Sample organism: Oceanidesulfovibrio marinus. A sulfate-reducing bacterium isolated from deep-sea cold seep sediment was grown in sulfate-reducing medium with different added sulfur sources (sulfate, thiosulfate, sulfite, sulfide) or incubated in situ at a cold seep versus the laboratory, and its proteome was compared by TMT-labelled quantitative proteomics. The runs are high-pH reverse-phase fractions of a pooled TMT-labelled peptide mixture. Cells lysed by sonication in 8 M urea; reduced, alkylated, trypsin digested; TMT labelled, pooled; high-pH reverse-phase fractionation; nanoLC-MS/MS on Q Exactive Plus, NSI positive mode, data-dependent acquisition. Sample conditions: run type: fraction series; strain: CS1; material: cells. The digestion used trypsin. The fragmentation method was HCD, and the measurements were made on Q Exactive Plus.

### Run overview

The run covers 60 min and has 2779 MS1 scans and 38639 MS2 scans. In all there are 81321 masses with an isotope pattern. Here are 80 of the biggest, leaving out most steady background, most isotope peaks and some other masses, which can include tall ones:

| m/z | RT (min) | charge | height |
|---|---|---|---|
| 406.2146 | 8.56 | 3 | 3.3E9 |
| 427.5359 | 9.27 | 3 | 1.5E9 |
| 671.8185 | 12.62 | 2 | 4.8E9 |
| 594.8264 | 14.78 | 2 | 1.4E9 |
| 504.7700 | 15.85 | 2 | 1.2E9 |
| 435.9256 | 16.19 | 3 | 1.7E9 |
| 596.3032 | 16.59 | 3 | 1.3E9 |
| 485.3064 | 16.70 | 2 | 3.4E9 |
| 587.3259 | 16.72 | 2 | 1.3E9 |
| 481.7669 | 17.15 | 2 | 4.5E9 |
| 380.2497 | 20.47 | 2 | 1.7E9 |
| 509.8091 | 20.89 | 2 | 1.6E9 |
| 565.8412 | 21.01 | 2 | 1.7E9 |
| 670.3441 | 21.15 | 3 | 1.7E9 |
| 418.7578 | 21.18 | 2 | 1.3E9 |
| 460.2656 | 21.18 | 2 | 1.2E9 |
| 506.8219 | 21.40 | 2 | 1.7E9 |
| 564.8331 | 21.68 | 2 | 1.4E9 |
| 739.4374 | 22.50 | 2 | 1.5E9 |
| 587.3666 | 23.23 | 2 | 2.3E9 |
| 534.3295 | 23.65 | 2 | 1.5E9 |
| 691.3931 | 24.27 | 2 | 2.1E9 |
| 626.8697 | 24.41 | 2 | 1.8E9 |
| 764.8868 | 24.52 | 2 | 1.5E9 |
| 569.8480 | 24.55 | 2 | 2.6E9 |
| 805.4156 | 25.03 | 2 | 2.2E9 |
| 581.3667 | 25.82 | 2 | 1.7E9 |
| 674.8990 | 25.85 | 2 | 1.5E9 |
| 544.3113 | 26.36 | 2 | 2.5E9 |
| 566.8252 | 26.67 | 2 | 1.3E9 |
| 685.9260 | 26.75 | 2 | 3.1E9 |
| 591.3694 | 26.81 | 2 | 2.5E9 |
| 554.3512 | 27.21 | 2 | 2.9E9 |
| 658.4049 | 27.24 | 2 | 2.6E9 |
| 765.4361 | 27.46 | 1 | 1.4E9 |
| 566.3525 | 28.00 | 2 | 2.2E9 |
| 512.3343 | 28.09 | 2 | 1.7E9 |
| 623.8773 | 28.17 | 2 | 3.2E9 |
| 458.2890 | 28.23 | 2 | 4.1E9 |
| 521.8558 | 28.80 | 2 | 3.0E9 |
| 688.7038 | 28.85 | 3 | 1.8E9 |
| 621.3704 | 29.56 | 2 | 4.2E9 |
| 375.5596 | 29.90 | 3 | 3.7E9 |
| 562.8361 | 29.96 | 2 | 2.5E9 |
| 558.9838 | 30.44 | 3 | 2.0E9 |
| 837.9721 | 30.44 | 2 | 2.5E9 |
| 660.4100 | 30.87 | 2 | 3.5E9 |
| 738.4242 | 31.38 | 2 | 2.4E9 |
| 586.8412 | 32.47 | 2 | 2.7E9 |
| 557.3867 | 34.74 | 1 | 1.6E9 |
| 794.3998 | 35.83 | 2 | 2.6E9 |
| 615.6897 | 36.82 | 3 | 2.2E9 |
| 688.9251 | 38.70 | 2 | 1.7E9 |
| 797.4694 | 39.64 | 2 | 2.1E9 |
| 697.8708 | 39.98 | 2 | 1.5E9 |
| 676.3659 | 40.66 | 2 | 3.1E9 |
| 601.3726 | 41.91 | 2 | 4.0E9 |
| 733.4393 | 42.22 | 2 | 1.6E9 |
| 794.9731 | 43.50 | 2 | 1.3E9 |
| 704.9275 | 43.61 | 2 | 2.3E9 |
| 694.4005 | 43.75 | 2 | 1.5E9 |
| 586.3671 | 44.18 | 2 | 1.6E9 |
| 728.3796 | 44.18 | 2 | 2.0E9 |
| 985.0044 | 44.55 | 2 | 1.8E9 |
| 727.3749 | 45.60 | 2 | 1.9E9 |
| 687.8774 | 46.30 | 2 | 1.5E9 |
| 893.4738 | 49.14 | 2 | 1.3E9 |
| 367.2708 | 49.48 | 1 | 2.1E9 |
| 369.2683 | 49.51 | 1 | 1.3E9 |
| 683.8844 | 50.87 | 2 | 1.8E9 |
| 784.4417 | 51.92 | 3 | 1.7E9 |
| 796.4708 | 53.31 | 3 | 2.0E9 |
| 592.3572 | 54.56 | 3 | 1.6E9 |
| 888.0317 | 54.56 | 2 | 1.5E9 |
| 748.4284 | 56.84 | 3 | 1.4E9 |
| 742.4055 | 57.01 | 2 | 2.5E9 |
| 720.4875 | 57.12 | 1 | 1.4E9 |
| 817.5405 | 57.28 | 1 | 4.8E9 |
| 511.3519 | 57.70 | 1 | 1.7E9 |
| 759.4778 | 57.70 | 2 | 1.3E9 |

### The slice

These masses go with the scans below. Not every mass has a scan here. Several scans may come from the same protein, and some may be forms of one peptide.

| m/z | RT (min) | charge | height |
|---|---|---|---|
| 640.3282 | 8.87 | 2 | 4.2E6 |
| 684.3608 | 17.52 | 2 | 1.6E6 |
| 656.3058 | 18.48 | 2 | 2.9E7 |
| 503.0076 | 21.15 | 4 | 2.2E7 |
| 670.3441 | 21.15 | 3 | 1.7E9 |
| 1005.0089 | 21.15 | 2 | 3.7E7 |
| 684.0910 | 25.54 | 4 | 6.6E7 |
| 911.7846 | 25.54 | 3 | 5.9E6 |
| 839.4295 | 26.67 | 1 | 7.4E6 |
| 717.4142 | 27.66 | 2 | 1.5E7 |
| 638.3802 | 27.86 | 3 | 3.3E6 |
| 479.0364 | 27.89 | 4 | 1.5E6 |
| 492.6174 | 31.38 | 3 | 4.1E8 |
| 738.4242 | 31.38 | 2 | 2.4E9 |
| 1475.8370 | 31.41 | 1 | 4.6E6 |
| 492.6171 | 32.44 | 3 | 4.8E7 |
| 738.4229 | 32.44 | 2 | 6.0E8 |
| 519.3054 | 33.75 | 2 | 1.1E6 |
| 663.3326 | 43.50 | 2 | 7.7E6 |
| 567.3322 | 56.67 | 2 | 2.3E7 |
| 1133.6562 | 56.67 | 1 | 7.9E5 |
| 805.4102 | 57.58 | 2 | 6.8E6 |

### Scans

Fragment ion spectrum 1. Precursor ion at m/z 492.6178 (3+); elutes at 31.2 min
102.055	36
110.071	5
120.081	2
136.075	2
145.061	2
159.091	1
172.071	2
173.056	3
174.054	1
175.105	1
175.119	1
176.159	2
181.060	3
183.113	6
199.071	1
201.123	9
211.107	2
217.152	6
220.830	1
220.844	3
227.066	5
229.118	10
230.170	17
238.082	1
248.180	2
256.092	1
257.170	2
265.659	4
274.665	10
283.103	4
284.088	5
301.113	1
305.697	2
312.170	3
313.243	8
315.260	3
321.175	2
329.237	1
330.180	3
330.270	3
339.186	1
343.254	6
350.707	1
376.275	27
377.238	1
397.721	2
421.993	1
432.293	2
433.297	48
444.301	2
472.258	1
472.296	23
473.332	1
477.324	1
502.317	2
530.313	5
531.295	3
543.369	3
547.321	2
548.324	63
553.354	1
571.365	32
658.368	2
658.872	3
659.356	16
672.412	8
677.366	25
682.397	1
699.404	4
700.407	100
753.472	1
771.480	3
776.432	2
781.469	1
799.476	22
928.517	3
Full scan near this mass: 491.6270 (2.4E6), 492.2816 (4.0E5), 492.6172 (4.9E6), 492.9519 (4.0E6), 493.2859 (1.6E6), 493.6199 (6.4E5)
Leading candidate: [+229.1629]-IEVEVEN[+0.9840]GK[+229.1629]
Probability correct: 99%
What each peak is: 102.055 [E immonium]; 145.061 [N[+0.9840]G-CO internal]; 173.056 [N[+0.9840]G internal]; 201.123 [EV-CO internal]; 211.107 [EV-H2O internal]; 217.152 [y2++]; 229.118 [EV internal]; 230.170 [intact tag]; 274.665 [y3++]; 315.260 [a1]; 330.180 [y4-H2O++]; 339.186 [y4++]; 343.254 [b1]; 376.275 [y1]; 433.297 [y2]; 444.301 [a2]; 472.296 [b2]; 530.313 [y3-H2O]; 531.295 [y3-NH3]; 543.369 [a3]; 548.324 [y3]; 553.354 [b3-H2O]; 571.365 [b3]; 659.356 [y4-H2O]; 672.412 [a4]; 677.366 [y4]; 682.397 [b4-H2O]; 700.407 [b4]; 771.480 [a5]; 776.432 [y5]; 781.469 [b5-H2O]; 799.476 [b5]; 928.517 [b6]

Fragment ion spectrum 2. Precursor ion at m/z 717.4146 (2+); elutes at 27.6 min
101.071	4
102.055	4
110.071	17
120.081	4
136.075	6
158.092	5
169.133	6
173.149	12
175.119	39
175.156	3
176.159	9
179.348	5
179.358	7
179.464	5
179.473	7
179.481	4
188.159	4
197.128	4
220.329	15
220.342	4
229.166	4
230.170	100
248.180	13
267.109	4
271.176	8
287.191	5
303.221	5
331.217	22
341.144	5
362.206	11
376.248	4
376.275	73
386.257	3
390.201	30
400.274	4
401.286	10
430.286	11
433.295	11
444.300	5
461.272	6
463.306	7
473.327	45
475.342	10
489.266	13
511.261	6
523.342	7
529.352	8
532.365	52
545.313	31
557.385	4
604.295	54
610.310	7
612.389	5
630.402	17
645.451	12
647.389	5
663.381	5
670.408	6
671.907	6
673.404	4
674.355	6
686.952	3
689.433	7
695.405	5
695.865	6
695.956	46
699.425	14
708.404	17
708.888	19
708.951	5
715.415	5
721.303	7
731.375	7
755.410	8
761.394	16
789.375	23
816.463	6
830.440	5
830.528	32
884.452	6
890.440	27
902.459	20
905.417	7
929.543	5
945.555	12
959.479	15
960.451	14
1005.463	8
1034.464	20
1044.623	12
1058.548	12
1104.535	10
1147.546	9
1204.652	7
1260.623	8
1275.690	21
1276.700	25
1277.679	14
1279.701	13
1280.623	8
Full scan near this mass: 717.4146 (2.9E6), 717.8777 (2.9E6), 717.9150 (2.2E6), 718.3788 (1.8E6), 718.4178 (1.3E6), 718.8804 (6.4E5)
Leading candidate: [+229.1629]-C[+57.0215]VDNAIGVK[+229.1629]
Probability correct: 99%
What each peak is: 230.170 [intact tag]; 362.206 [a1]; 376.275 [y1]; 390.201 [b1]; 461.272 [a2]; 475.342 [y2]; 489.266 [b2]; 532.365 [y3]; 604.295 [b3]; 645.451 [y4]; 708.404 [p-H2O++]; 789.375 [b5]; 830.528 [y6]; 884.452 [b6-H2O]; 902.459 [b6]; 945.555 [y7]; 959.479 [b7]; 1044.623 [y8]; 1058.548 [b8]

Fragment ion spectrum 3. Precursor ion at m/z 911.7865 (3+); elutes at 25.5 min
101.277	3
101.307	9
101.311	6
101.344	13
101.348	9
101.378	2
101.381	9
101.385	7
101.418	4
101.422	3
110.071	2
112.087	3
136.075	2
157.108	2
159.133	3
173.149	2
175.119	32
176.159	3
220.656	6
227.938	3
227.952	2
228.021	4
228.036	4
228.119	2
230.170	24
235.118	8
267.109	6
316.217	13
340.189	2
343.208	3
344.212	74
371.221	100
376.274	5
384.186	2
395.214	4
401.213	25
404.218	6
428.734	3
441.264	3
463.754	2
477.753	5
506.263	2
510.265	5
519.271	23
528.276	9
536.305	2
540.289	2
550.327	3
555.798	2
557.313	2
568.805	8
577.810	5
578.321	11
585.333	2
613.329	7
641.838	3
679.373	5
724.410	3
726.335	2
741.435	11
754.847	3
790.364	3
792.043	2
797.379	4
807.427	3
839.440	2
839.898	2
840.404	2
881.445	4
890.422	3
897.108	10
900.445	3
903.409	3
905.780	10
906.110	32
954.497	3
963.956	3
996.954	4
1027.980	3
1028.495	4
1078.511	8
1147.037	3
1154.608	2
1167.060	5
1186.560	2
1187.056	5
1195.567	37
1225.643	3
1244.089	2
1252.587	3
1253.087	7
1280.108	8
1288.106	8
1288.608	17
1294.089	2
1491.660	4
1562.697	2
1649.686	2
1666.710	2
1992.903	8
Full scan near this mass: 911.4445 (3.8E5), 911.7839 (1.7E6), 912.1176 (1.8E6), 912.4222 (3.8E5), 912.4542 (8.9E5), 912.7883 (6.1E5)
Leading candidate: [+229.1629]-NPHTQFTVAGGC[+57.0215]TNYDALRPER
Probability correct: 99%
What each peak is: 110.071 [H immonium]; 112.087 [R-NH3 immonium]; 136.075 [Y immonium]; 157.108 [y1-H2O]; 175.119 [y1]; 230.170 [intact tag]; 235.118 [PH internal]; 316.217 [a1]; 340.189 [b4++]; 344.212 [b1]; 371.221 [y6++]; 384.186 [y3-NH3]; 395.214 [b5-H2O++]; 401.213 [y3]; 404.218 [b5++]; 428.734 [y7++]; 441.264 [b2]; 477.753 [b6++]; 510.265 [y8++]; 519.271 [b7-H2O++]; 528.276 [b7++]; 540.289 [y4-NH3]; 550.327 [a3]; 557.313 [y4]; 568.805 [b8-H2O++]; 577.810 [b8++]; 578.321 [b3]; 613.329 [b9++]; 641.838 [b10++]; 679.373 [b4]; 724.410 [y6-NH3]; 726.335 [y12++]; 741.435 [y6]; 754.847 [y13++]; 790.364 [y14++]; 797.379 [y21+++]; 807.427 [b5]; 839.440 [y7-NH3]; 839.898 [y15++]; 840.404 [y15++ isotope]; 890.422 [y16++]; 905.780 [p-H2O+++]; 906.110 [p-NH3+++]; 954.497 [b6]; 963.956 [y17++]; 996.954 [b16++]; 1027.980 [y18++]; 1078.511 [y19++]; 1147.037 [y20++]; 1154.608 [b8]; 1167.060 [b19++]; 1186.560 [y21-H2O++]; 1187.056 [y21-NH3++]; 1195.567 [y21++]; 1225.643 [b9]; 1280.108 [b21++]; 1491.660 [y13-NH3]; 1562.697 [y14-NH3]; 1992.903 [b16]

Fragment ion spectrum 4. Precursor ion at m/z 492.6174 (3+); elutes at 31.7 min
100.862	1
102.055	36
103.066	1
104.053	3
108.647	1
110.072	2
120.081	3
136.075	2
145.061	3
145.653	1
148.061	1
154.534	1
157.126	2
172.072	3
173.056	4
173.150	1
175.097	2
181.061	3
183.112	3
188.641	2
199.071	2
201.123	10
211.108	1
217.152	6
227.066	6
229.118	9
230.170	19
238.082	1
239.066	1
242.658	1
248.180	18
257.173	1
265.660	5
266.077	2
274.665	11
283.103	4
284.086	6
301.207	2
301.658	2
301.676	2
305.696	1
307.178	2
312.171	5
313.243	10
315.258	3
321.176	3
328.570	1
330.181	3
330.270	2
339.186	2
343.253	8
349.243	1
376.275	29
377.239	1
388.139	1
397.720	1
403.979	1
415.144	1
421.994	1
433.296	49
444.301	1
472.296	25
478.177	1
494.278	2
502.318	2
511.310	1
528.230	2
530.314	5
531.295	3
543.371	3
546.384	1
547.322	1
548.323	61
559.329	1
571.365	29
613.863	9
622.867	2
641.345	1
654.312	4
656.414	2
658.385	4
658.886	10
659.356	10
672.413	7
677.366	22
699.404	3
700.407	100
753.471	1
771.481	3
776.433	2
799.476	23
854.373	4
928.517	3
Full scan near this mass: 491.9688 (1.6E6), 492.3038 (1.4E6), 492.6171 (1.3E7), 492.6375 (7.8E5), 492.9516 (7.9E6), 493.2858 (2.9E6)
The same precursor as scan 1. Recurring here: that scan's y1, y2, y2++, y3, y3++, y4, y4++ and y5.
Leading candidate: [+229.1629]-IEVEVEN[+0.9840]GK[+229.1629]
Probability correct: 99%
What each peak is: 102.055 [E immonium]; 145.061 [N[+0.9840]G-CO internal]; 173.056 [N[+0.9840]G internal]; 188.641 [y1++]; 201.123 [EV-CO internal]; 211.108 [EV-H2O internal]; 217.152 [y2++]; 229.118 [EV internal]; 230.170 [intact tag]; 274.665 [y3++]; 315.258 [a1]; 330.181 [y4-H2O++]; 339.186 [y4++]; 343.253 [b1]; 376.275 [y1]; 433.296 [y2]; 444.301 [a2]; 472.296 [b2]; 530.314 [y3-H2O]; 531.295 [y3-NH3]; 543.371 [a3]; 548.323 [y3]; 571.365 [b3]; 659.356 [y4-H2O]; 672.413 [a4]; 677.366 [y4]; 700.407 [b4]; 771.481 [a5]; 776.433 [y5]; 799.476 [b5]; 928.517 [b6]

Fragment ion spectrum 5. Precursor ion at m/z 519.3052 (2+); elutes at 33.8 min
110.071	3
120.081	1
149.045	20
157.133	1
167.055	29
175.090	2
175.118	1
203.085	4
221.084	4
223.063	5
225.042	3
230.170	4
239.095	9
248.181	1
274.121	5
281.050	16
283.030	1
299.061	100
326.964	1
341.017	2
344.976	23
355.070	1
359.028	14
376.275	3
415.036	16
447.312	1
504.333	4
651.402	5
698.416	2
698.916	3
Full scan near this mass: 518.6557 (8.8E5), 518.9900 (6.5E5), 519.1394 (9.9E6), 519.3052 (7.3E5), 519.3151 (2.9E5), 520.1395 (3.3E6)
Leading candidate: AMAIFGAK[+229.1629]
Probability correct: 90%
What each peak is: 120.081 [F immonium]; 175.090 [a2]; 203.085 [b2]; 230.170 [intact tag]; 274.121 [b3]; 376.275 [y1]; 447.312 [y2]; 504.333 [y3]; 651.402 [y4]

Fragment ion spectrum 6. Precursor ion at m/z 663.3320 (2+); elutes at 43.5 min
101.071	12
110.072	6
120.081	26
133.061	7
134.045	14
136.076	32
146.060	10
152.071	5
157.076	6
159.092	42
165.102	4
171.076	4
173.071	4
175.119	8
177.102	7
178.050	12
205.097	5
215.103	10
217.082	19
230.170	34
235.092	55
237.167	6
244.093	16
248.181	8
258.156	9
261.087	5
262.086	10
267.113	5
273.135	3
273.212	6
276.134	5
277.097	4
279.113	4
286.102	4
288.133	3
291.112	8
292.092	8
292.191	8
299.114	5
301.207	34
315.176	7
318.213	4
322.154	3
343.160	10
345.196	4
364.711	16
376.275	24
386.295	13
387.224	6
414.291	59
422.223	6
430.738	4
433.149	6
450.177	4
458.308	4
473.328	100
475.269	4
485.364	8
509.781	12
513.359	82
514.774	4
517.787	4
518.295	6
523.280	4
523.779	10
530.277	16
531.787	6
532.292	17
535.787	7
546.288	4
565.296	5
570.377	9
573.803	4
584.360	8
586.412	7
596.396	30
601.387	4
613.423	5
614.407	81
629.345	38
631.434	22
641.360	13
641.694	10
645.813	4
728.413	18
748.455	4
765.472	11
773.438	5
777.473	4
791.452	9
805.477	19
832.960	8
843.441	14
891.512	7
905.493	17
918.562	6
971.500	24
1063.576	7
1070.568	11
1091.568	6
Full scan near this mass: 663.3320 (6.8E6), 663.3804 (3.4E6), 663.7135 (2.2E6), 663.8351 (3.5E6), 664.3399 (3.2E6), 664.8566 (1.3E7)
Leading candidate: unassigned

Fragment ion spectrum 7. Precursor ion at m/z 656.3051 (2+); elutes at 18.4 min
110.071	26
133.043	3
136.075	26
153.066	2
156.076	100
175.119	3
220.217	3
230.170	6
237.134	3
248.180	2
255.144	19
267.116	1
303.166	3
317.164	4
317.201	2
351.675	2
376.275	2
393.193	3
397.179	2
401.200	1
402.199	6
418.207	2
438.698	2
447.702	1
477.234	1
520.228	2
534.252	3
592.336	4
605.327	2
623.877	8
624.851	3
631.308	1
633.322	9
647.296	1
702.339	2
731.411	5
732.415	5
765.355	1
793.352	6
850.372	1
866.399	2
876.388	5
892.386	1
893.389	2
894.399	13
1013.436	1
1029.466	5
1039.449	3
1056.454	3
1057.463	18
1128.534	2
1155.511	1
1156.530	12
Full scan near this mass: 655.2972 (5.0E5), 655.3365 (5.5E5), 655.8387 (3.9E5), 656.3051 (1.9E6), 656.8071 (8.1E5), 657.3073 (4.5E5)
Leading candidate: [+229.1629]-SC[+57.0215]GVC[+57.0215]TYVH
Probability correct: 99%
What each peak is: 110.071 [H immonium]; 133.043 [C(cam) immonium]; 136.075 [Y immonium]; 156.076 [y1]; 230.170 [intact tag]; 237.134 [y2-H2O]; 255.144 [y2]; 317.201 [b1]; 418.207 [y3]; 477.234 [b2]; 534.252 [b3]; 605.327 [a4]; 633.322 [b4]; 647.296 [p-H2O++]; 765.355 [a5]; 793.352 [b5]; 866.399 [a6]; 876.388 [b6-H2O]; 894.399 [b6]; 1029.466 [a7]; 1039.449 [b7-H2O]; 1057.463 [b7]; 1128.534 [a8]; 1156.530 [b8]

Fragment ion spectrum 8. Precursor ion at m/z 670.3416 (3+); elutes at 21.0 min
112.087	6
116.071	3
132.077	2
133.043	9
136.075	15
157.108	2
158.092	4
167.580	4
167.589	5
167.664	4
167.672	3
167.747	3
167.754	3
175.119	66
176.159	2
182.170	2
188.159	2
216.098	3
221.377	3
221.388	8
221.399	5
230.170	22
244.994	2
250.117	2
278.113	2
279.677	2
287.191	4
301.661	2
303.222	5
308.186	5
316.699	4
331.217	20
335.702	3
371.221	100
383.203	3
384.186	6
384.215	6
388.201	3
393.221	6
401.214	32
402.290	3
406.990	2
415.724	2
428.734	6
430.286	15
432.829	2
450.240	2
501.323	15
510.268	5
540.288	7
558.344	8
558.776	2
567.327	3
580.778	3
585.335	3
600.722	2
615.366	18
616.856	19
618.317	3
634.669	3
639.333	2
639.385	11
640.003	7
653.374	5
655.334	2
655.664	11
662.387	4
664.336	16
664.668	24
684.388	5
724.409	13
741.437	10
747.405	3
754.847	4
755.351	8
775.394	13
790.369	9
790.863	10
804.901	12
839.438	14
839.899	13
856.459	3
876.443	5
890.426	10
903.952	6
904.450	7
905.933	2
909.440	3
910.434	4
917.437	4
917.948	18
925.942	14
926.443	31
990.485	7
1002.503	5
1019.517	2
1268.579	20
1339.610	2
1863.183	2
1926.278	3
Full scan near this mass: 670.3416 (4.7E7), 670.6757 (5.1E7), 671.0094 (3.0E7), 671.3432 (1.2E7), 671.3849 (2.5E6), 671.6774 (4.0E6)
Compared with scan 3, this peptide measures about 724.33 Da lighter. Shared peaks include scan 3's y3, y6, y6++, y7++, y8++, y13++, y14++ and y15++. Shifted by that mass, divided by the ion's charge: that scan's b16 to 1268.579 (b10 here), b19++ to 804.901 (b13++ here), b21++ to 917.948 (b15++ here).
Leading candidate: [+229.1629]-TVAGGC[+57.0215]TNYDALRPER
Probability correct: 99%
What each peak is: 112.087 [R-NH3 immonium]; 133.043 [C(cam) immonium]; 136.075 [Y immonium]; 157.108 [y1-H2O]; 158.092 [y1-NH3]; 175.119 [y1]; 216.098 [TN internal]; 230.170 [intact tag]; 250.117 [NY-CO internal]; 278.113 [NY internal]; 303.222 [a1]; 331.217 [b1]; 335.702 [y5++]; 371.221 [y6++]; 383.203 [y3-H2O]; 384.186 [y3-NH3]; 401.214 [y3]; 402.290 [a2]; 428.734 [y7++]; 430.286 [b2]; 501.323 [b3]; 510.268 [y8++]; 540.288 [y4-NH3]; 558.344 [b4]; 558.776 [y9-NH3++]; 615.366 [b5]; 653.374 [y5-NH3]; 664.336 [p-H2O+++]; 664.668 [p-NH3+++]; 724.409 [y6-NH3]; 741.437 [y6]; 747.405 [a6]; 754.847 [y13++]; 775.394 [b6]; 790.369 [y14++]; 790.863 [y14++ isotope]; 804.901 [b13++]; 839.438 [y7-NH3]; 839.899 [y15++]; 856.459 [y7]; 876.443 [b7]; 909.440 [b15-NH3++]; 917.948 [b15++]; 990.485 [b8]; 1002.503 [y8-NH3]; 1019.517 [y8]; 1268.579 [b10]; 1339.610 [b11]

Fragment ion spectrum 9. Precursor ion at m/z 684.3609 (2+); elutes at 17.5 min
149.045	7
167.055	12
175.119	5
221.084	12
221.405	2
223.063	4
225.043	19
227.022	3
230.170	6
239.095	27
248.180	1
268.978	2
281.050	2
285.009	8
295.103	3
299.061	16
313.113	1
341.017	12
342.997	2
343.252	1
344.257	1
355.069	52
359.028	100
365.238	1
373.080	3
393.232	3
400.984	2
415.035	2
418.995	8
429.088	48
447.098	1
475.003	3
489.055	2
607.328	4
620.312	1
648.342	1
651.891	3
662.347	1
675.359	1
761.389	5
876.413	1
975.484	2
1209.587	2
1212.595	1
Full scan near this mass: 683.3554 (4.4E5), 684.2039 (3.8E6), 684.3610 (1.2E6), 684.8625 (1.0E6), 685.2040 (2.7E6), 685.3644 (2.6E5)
Leading candidate: [+229.1629]-YVDGSGGNTLR
Probability correct: 75%
What each peak is: 175.119 [y1]; 230.170 [intact tag]; 365.238 [a1]; 393.232 [b1]; 607.328 [b3]; 675.359 [p-H2O++]; 761.389 [y8]; 876.413 [y9]; 975.484 [y10]

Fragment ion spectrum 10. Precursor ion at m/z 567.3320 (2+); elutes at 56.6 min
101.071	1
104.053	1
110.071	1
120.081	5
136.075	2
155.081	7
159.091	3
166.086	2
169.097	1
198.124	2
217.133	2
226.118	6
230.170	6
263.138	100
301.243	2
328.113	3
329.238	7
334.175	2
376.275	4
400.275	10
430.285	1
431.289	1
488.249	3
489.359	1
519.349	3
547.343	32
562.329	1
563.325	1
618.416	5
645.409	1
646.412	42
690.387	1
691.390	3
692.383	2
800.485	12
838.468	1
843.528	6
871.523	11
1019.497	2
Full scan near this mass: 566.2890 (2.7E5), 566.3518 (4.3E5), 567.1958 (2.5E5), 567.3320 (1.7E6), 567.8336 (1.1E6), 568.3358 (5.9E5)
Leading candidate: [+229.1629]-VAFVPGAPF
Probability correct: 99%
What each peak is: 120.081 [F immonium]; 155.081 [PG internal]; 166.086 [y1]; 169.097 [AP internal]; 226.118 [PGA internal]; 230.170 [intact tag]; 263.138 [y2]; 301.243 [a1]; 329.238 [b1]; 334.175 [y3]; 400.275 [b2]; 488.249 [y5]; 519.349 [a3]; 547.343 [b3]; 618.416 [a4]; 646.412 [b4]; 800.485 [b6]; 843.528 [a7]; 871.523 [b7]

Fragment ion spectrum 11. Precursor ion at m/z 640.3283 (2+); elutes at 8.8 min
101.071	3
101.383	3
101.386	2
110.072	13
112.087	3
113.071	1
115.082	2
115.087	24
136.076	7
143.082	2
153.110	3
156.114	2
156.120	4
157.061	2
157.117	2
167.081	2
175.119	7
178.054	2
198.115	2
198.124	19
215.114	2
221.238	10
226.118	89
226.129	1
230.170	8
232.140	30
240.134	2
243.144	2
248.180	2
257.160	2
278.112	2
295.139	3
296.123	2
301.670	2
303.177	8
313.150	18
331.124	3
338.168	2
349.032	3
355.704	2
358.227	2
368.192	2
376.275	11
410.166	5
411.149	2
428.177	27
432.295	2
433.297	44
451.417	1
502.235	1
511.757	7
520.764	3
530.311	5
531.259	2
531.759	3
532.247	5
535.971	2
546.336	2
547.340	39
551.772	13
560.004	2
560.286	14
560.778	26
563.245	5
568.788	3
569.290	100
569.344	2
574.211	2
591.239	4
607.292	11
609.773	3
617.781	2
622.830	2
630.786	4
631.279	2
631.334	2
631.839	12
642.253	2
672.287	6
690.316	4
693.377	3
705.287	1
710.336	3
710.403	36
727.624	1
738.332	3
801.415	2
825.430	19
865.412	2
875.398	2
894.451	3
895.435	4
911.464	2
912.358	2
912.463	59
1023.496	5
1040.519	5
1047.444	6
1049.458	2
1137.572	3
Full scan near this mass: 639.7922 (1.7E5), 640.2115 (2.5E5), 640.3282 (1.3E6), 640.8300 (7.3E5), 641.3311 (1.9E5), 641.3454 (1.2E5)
Leading candidate: AAPQSDYNGK[+229.1629]
Probability correct: 99%
What each peak is: 101.071 [Q immonium]; 115.087 [a2]; 136.076 [Y immonium]; 143.082 [b2]; 198.124 [PQ-CO internal]; 226.118 [PQ internal]; 230.170 [intact tag]; 240.134 [b3]; 278.112 [YN internal]; 295.139 [PQS-H2O internal]; 313.150 [PQS internal]; 331.124 [QSD internal]; 368.192 [b4]; 376.275 [y1]; 428.177 [PQSD internal]; 433.297 [y2]; 511.757 [y7-H2O++]; 520.764 [y7++]; 530.311 [y3-NH3]; 547.340 [y3]; 560.286 [y8-H2O++]; 560.778 [y8-NH3++]; 569.290 [y8++]; 591.239 [PQSDY internal]; 693.377 [y4-NH3]; 705.287 [PQSDYN internal]; 710.403 [y4]; 825.430 [y5]; 894.451 [y6-H2O]; 895.435 [y6-NH3]; 912.463 [y6]; 1023.496 [y7-NH3]; 1040.519 [y7]; 1137.572 [y8]

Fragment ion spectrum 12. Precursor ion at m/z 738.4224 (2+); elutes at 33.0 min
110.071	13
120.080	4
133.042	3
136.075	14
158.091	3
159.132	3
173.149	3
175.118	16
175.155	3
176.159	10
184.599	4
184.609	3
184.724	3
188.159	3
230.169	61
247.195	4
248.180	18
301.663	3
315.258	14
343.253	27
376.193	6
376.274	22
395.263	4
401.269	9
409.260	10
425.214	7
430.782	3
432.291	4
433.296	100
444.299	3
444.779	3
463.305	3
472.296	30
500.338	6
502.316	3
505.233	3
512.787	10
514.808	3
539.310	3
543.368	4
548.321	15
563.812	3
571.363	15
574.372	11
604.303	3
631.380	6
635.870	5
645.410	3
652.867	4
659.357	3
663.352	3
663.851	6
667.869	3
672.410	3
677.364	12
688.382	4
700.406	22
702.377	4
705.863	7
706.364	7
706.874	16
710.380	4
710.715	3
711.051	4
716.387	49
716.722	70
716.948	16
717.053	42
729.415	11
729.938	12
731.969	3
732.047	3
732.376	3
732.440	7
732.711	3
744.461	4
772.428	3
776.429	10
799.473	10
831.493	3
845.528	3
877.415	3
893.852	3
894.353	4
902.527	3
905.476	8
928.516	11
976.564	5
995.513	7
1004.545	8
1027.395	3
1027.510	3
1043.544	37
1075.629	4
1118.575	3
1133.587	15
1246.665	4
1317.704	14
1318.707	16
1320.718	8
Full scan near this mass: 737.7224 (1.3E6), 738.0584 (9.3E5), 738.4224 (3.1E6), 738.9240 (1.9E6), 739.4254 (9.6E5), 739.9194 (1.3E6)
The same neutral mass as scan 4, at another charge. Recurring here: scan 4's b4, b5, b6, y1, y2, y3, y4 and y5.
Leading candidate: [+229.1629]-IEVEVEN[+0.9840]GK[+229.1629]
Probability correct: 99%
What each peak is: 230.169 [intact tag]; 315.258 [a1]; 343.253 [b1]; 376.274 [y1]; 433.296 [y2]; 444.299 [a2]; 472.296 [b2]; 543.368 [a3]; 548.321 [y3]; 571.363 [b3]; 659.357 [y4-H2O]; 672.410 [a4]; 677.364 [y4]; 700.406 [b4]; 729.415 [p-H2O++]; 776.429 [y5]; 799.473 [b5]; 905.476 [y6]; 928.516 [b6]; 1004.545 [y7]; 1043.544 [b7]; 1133.587 [y8]

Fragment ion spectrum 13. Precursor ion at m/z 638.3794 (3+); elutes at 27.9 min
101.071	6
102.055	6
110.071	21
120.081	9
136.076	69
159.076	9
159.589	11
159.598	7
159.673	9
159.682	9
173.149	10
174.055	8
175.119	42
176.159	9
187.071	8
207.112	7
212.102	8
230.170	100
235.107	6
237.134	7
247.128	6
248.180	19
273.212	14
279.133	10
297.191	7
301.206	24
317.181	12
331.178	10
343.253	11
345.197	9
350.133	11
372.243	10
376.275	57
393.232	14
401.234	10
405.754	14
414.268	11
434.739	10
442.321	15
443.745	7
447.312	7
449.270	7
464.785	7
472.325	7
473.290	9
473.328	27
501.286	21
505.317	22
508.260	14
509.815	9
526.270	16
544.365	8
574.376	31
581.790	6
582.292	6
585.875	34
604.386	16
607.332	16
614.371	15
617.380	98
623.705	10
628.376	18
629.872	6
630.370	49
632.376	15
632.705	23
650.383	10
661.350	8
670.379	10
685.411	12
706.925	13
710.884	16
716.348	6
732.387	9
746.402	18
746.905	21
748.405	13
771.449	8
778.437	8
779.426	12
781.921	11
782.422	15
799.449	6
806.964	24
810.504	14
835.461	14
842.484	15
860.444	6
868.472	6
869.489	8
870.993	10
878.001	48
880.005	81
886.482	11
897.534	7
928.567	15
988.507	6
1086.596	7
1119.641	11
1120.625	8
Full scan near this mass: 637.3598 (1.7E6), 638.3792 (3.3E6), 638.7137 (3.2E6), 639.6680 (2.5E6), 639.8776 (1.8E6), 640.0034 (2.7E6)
Leading candidate: [+229.1629]-AAEIANSISPRPTK[+229.1629]
Probability correct: 99%
What each peak is: 102.055 [E immonium]; 230.170 [intact tag]; 273.212 [a1]; 301.206 [b1]; 372.243 [b2]; 376.275 [y1]; 405.754 [y5-NH3++]; 414.268 [y5++]; 449.270 [y6-NH3++]; 473.290 [a3]; 501.286 [b3]; 505.317 [y7-H2O++]; 574.376 [y3]; 614.371 [b4]; 632.376 [p-H2O+++]; 632.705 [p-NH3+++]; 650.383 [y10++]; 670.379 [b11++]; 685.411 [b5]; 706.925 [y11++]; 771.449 [y12++]; 782.422 [b6-NH3]; 799.449 [b6]; 806.964 [y13++]; 810.504 [y5-NH3]; 868.472 [b7-H2O]; 886.482 [b7]; 897.534 [y6-NH3]; 1086.596 [b9]
Likely also present: [+229.1629]-GNPYAQQPGGIVEK[+229.1629] [z=3] - 401.234 [b2]; 604.386 [y3]; 661.350 [b4]; 732.387 [b5]; 860.444 [b6]; 928.567 [y7]; 988.507 [b7]

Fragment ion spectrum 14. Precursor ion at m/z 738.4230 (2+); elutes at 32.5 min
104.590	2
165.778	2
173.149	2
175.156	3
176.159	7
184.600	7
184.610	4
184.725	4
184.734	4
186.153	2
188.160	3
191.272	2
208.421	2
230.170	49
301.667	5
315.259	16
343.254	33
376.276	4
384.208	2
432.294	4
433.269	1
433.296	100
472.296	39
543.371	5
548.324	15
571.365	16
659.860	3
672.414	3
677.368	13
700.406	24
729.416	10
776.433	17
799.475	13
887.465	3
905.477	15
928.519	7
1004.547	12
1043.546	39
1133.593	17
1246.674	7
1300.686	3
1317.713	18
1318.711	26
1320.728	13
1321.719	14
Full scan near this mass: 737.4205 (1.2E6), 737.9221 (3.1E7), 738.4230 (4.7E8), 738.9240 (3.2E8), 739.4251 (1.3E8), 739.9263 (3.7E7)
Same neutral mass as scan 1, in a different charge state. Recurring here: that scan's b4, b5, b6, y1, y2, y3, y4 and y5.
Leading candidate: [+229.1629]-IEVEVEN[+0.9840]GK[+229.1629]
Probability correct: 99%
What each peak is: 230.170 [intact tag]; 315.259 [a1]; 343.254 [b1]; 376.276 [y1]; 433.296 [y2]; 472.296 [b2]; 543.371 [a3]; 548.324 [y3]; 571.365 [b3]; 672.414 [a4]; 677.368 [y4]; 700.406 [b4]; 729.416 [p-H2O++]; 776.433 [y5]; 799.475 [b5]; 887.465 [y6-H2O]; 905.477 [y6]; 928.519 [b6]; 1004.547 [y7]; 1043.546 [b7]; 1133.593 [y8]

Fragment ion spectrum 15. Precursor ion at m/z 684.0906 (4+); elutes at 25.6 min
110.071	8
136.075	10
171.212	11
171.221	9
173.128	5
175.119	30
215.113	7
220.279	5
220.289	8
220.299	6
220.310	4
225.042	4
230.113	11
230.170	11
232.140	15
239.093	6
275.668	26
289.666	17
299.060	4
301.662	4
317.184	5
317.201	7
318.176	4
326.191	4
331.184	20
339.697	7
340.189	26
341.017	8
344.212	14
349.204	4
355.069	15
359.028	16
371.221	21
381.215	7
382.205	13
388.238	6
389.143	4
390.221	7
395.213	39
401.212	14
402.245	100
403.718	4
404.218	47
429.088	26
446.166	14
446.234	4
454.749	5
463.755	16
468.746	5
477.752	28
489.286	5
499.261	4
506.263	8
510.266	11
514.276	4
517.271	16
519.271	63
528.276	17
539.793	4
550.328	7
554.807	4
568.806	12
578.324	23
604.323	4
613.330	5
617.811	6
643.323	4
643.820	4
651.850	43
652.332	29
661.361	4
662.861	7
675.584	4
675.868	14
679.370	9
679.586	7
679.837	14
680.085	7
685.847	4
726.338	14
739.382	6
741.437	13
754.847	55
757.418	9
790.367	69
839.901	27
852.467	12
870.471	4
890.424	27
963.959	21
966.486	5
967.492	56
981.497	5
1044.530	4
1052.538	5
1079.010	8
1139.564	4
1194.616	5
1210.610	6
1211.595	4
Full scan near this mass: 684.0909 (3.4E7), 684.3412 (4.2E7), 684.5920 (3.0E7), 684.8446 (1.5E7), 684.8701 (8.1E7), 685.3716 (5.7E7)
Same neutral mass as scan 3, in a different charge state and at about the same time. Recurring here: that scan's y6++, y8++, y12++, y13++, y14++, y15++, y16++ and y17++.
Leading candidate: [+229.1629]-NPHTQFTVAGGC[+57.0215]TNYDALRPER
Probability correct: 99%
What each peak is: 110.071 [H immonium]; 136.075 [Y immonium]; 175.119 [y1]; 230.113 [TQ internal]; 230.170 [intact tag]; 289.666 [b3++]; 331.184 [b4-H2O++]; 340.189 [b4++]; 344.212 [b1]; 371.221 [y6++]; 395.213 [b5-H2O++]; 401.212 [y3]; 404.218 [b5++]; 468.746 [b6-H2O++]; 477.752 [b6++]; 510.266 [y8++]; 519.271 [b7-H2O++]; 528.276 [b7++]; 550.328 [a3]; 568.806 [b8-H2O++]; 578.324 [b3]; 604.323 [b9-H2O++]; 613.330 [b9++]; 617.811 [y10++]; 661.361 [b4-H2O]; 679.370 [b4]; 679.586 [p-H2O++++]; 679.837 [p-NH3++++]; 680.085 [p-NH3++++ isotope]; 726.338 [y12++]; 741.437 [y6]; 754.847 [y13++]; 790.367 [y14++]; 839.901 [y15++]; 890.424 [y16++]; 963.959 [y17++]

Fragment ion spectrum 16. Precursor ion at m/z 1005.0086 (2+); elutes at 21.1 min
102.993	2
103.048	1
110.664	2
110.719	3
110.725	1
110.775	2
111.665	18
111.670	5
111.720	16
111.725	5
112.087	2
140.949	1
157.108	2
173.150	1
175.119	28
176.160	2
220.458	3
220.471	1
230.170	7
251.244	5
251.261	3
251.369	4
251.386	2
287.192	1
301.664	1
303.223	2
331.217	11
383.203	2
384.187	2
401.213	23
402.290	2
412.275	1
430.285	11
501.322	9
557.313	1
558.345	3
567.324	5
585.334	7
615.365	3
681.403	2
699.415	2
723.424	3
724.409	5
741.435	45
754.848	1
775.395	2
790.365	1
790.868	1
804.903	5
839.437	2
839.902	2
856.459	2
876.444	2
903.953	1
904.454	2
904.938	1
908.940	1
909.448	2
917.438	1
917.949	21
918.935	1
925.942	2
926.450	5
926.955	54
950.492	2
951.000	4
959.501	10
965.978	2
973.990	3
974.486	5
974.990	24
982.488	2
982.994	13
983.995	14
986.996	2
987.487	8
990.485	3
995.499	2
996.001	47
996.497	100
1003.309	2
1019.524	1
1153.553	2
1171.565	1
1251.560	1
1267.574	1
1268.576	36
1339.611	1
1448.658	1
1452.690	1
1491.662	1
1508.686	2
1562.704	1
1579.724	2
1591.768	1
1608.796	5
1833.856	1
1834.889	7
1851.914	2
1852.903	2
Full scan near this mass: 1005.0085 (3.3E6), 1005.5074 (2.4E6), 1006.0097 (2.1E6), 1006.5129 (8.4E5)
The same neutral mass as scan 8, in a different charge state and at about the same time. Recurring here: scan 8's y1, y3, y6, y7, y8, y13++, y14++ and y15++.
Leading candidate: [+229.1629]-TVAGGC[+57.0215]TNYDALRPER
Probability correct: 99%
What each peak is: 112.087 [R-NH3 immonium]; 157.108 [y1-H2O]; 175.119 [y1]; 230.170 [intact tag]; 303.223 [a1]; 331.217 [b1]; 383.203 [y3-H2O]; 384.187 [y3-NH3]; 401.213 [y3]; 402.290 [a2]; 412.275 [b2-H2O]; 430.285 [b2]; 501.322 [b3]; 557.313 [y4]; 558.345 [b4]; 615.365 [b5]; 723.424 [y6-H2O]; 724.409 [y6-NH3]; 741.435 [y6]; 754.848 [y13++]; 775.395 [b6]; 790.365 [y14++]; 790.868 [y14++ isotope]; 804.903 [b13++]; 839.437 [y7-NH3]; 839.902 [y15++]; 856.459 [y7]; 876.444 [b7]; 908.940 [b15-H2O++]; 909.448 [b15-H2O++ isotope]; 917.949 [b15++]; 990.485 [b8]; 996.001 [p-H2O++]; 996.497 [p-NH3++]; 1019.524 [y8]; 1153.553 [b9]; 1268.576 [b10]; 1339.611 [b11]; 1452.690 [b12]; 1491.662 [y13-NH3]; 1508.686 [y13]; 1562.704 [y14-NH3]; 1579.724 [y14]; 1591.768 [b13-NH3]; 1608.796 [b13]; 1834.889 [b15]

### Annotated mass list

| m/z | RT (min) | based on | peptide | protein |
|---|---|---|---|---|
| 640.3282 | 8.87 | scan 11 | AAPQSDYNGK[+229.1629] | Periplasmic [NiFe] hydrogenase large subunit (A0A6P1ZIP9) |
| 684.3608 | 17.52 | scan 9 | [+229.1629]-YVDGSGGNTLR (uncertain) | PLP-dependent aminotransferase family protein (A0ABX6NES7), if the peptide is right |
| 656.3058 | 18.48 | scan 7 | [+229.1629]-SC[+57.0215]GVC[+57.0215]TYVH | Periplasmic [NiFe] hydrogenase large subunit (A0A6P1ZIP9) |
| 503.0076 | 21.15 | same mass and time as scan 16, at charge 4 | [+229.1629]-TVAGGC[+57.0215]TNYDALRPER | Periplasmic [NiFe] hydrogenase large subunit (A0A6P1ZIP9) |
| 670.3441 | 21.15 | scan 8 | [+229.1629]-TVAGGC[+57.0215]TNYDALRPER | Periplasmic [NiFe] hydrogenase large subunit (A0A6P1ZIP9) |
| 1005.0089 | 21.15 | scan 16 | [+229.1629]-TVAGGC[+57.0215]TNYDALRPER | Periplasmic [NiFe] hydrogenase large subunit (A0A6P1ZIP9) |
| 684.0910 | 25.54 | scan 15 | [+229.1629]-NPHTQFTVAGGC[+57.0215]TNYDALRPER | Periplasmic [NiFe] hydrogenase large subunit (A0A6P1ZIP9) |
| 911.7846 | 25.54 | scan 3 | [+229.1629]-NPHTQFTVAGGC[+57.0215]TNYDALRPER | Periplasmic [NiFe] hydrogenase large subunit (A0A6P1ZIP9) |
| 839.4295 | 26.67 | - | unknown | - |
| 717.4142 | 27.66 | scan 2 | [+229.1629]-C[+57.0215]VDNAIGVK[+229.1629] | Periplasmic [NiFe] hydrogenase large subunit (A0A6P1ZIP9) |
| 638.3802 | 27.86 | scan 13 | [+229.1629]-AAEIANSISPRPTK[+229.1629] | Periplasmic [NiFe] hydrogenase large subunit (A0A6P1ZIP9) |
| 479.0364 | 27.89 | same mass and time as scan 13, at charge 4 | [+229.1629]-AAEIANSISPRPTK[+229.1629] | Periplasmic [NiFe] hydrogenase large subunit (A0A6P1ZIP9) |
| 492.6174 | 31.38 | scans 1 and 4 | [+229.1629]-IEVEVEN[+0.9840]GK[+229.1629] | Periplasmic [NiFe] hydrogenase large subunit (A0A6P1ZIP9) |
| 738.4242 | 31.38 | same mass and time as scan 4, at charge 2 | [+229.1629]-IEVEVEN[+0.9840]GK[+229.1629] | Periplasmic [NiFe] hydrogenase large subunit (A0A6P1ZIP9) |
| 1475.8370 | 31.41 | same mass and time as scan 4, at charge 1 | [+229.1629]-IEVEVEN[+0.9840]GK[+229.1629] | Periplasmic [NiFe] hydrogenase large subunit (A0A6P1ZIP9) |
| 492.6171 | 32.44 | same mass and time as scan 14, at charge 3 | [+229.1629]-IEVEVEN[+0.9840]GK[+229.1629] | Periplasmic [NiFe] hydrogenase large subunit (A0A6P1ZIP9) |
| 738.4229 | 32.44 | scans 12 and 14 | [+229.1629]-IEVEVEN[+0.9840]GK[+229.1629] | Periplasmic [NiFe] hydrogenase large subunit (A0A6P1ZIP9) |
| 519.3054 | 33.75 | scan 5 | AMAIFGAK[+229.1629] | Periplasmic [NiFe] hydrogenase large subunit (A0A6P1ZIP9) |
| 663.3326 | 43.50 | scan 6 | unknown | - |
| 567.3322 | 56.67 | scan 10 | [+229.1629]-VAFVPGAPF | PLP-dependent aminotransferase family protein (A0ABX6NES7) |
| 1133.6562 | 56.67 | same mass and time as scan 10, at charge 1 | [+229.1629]-VAFVPGAPF | PLP-dependent aminotransferase family protein (A0ABX6NES7) |
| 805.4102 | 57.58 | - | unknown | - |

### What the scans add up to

- Scans 1, 2, 3, 4, 5, 7, 8, 11, 12, 13, 14, 15 and 16: 8 peptides of Periplasmic [NiFe] hydrogenase large subunit (DQK91_07035, A0A6P1ZIP9). These scans cover residues 2-11, 26-34, 67-75, 82-90, 137-150 and 212-241 of its 554 residues.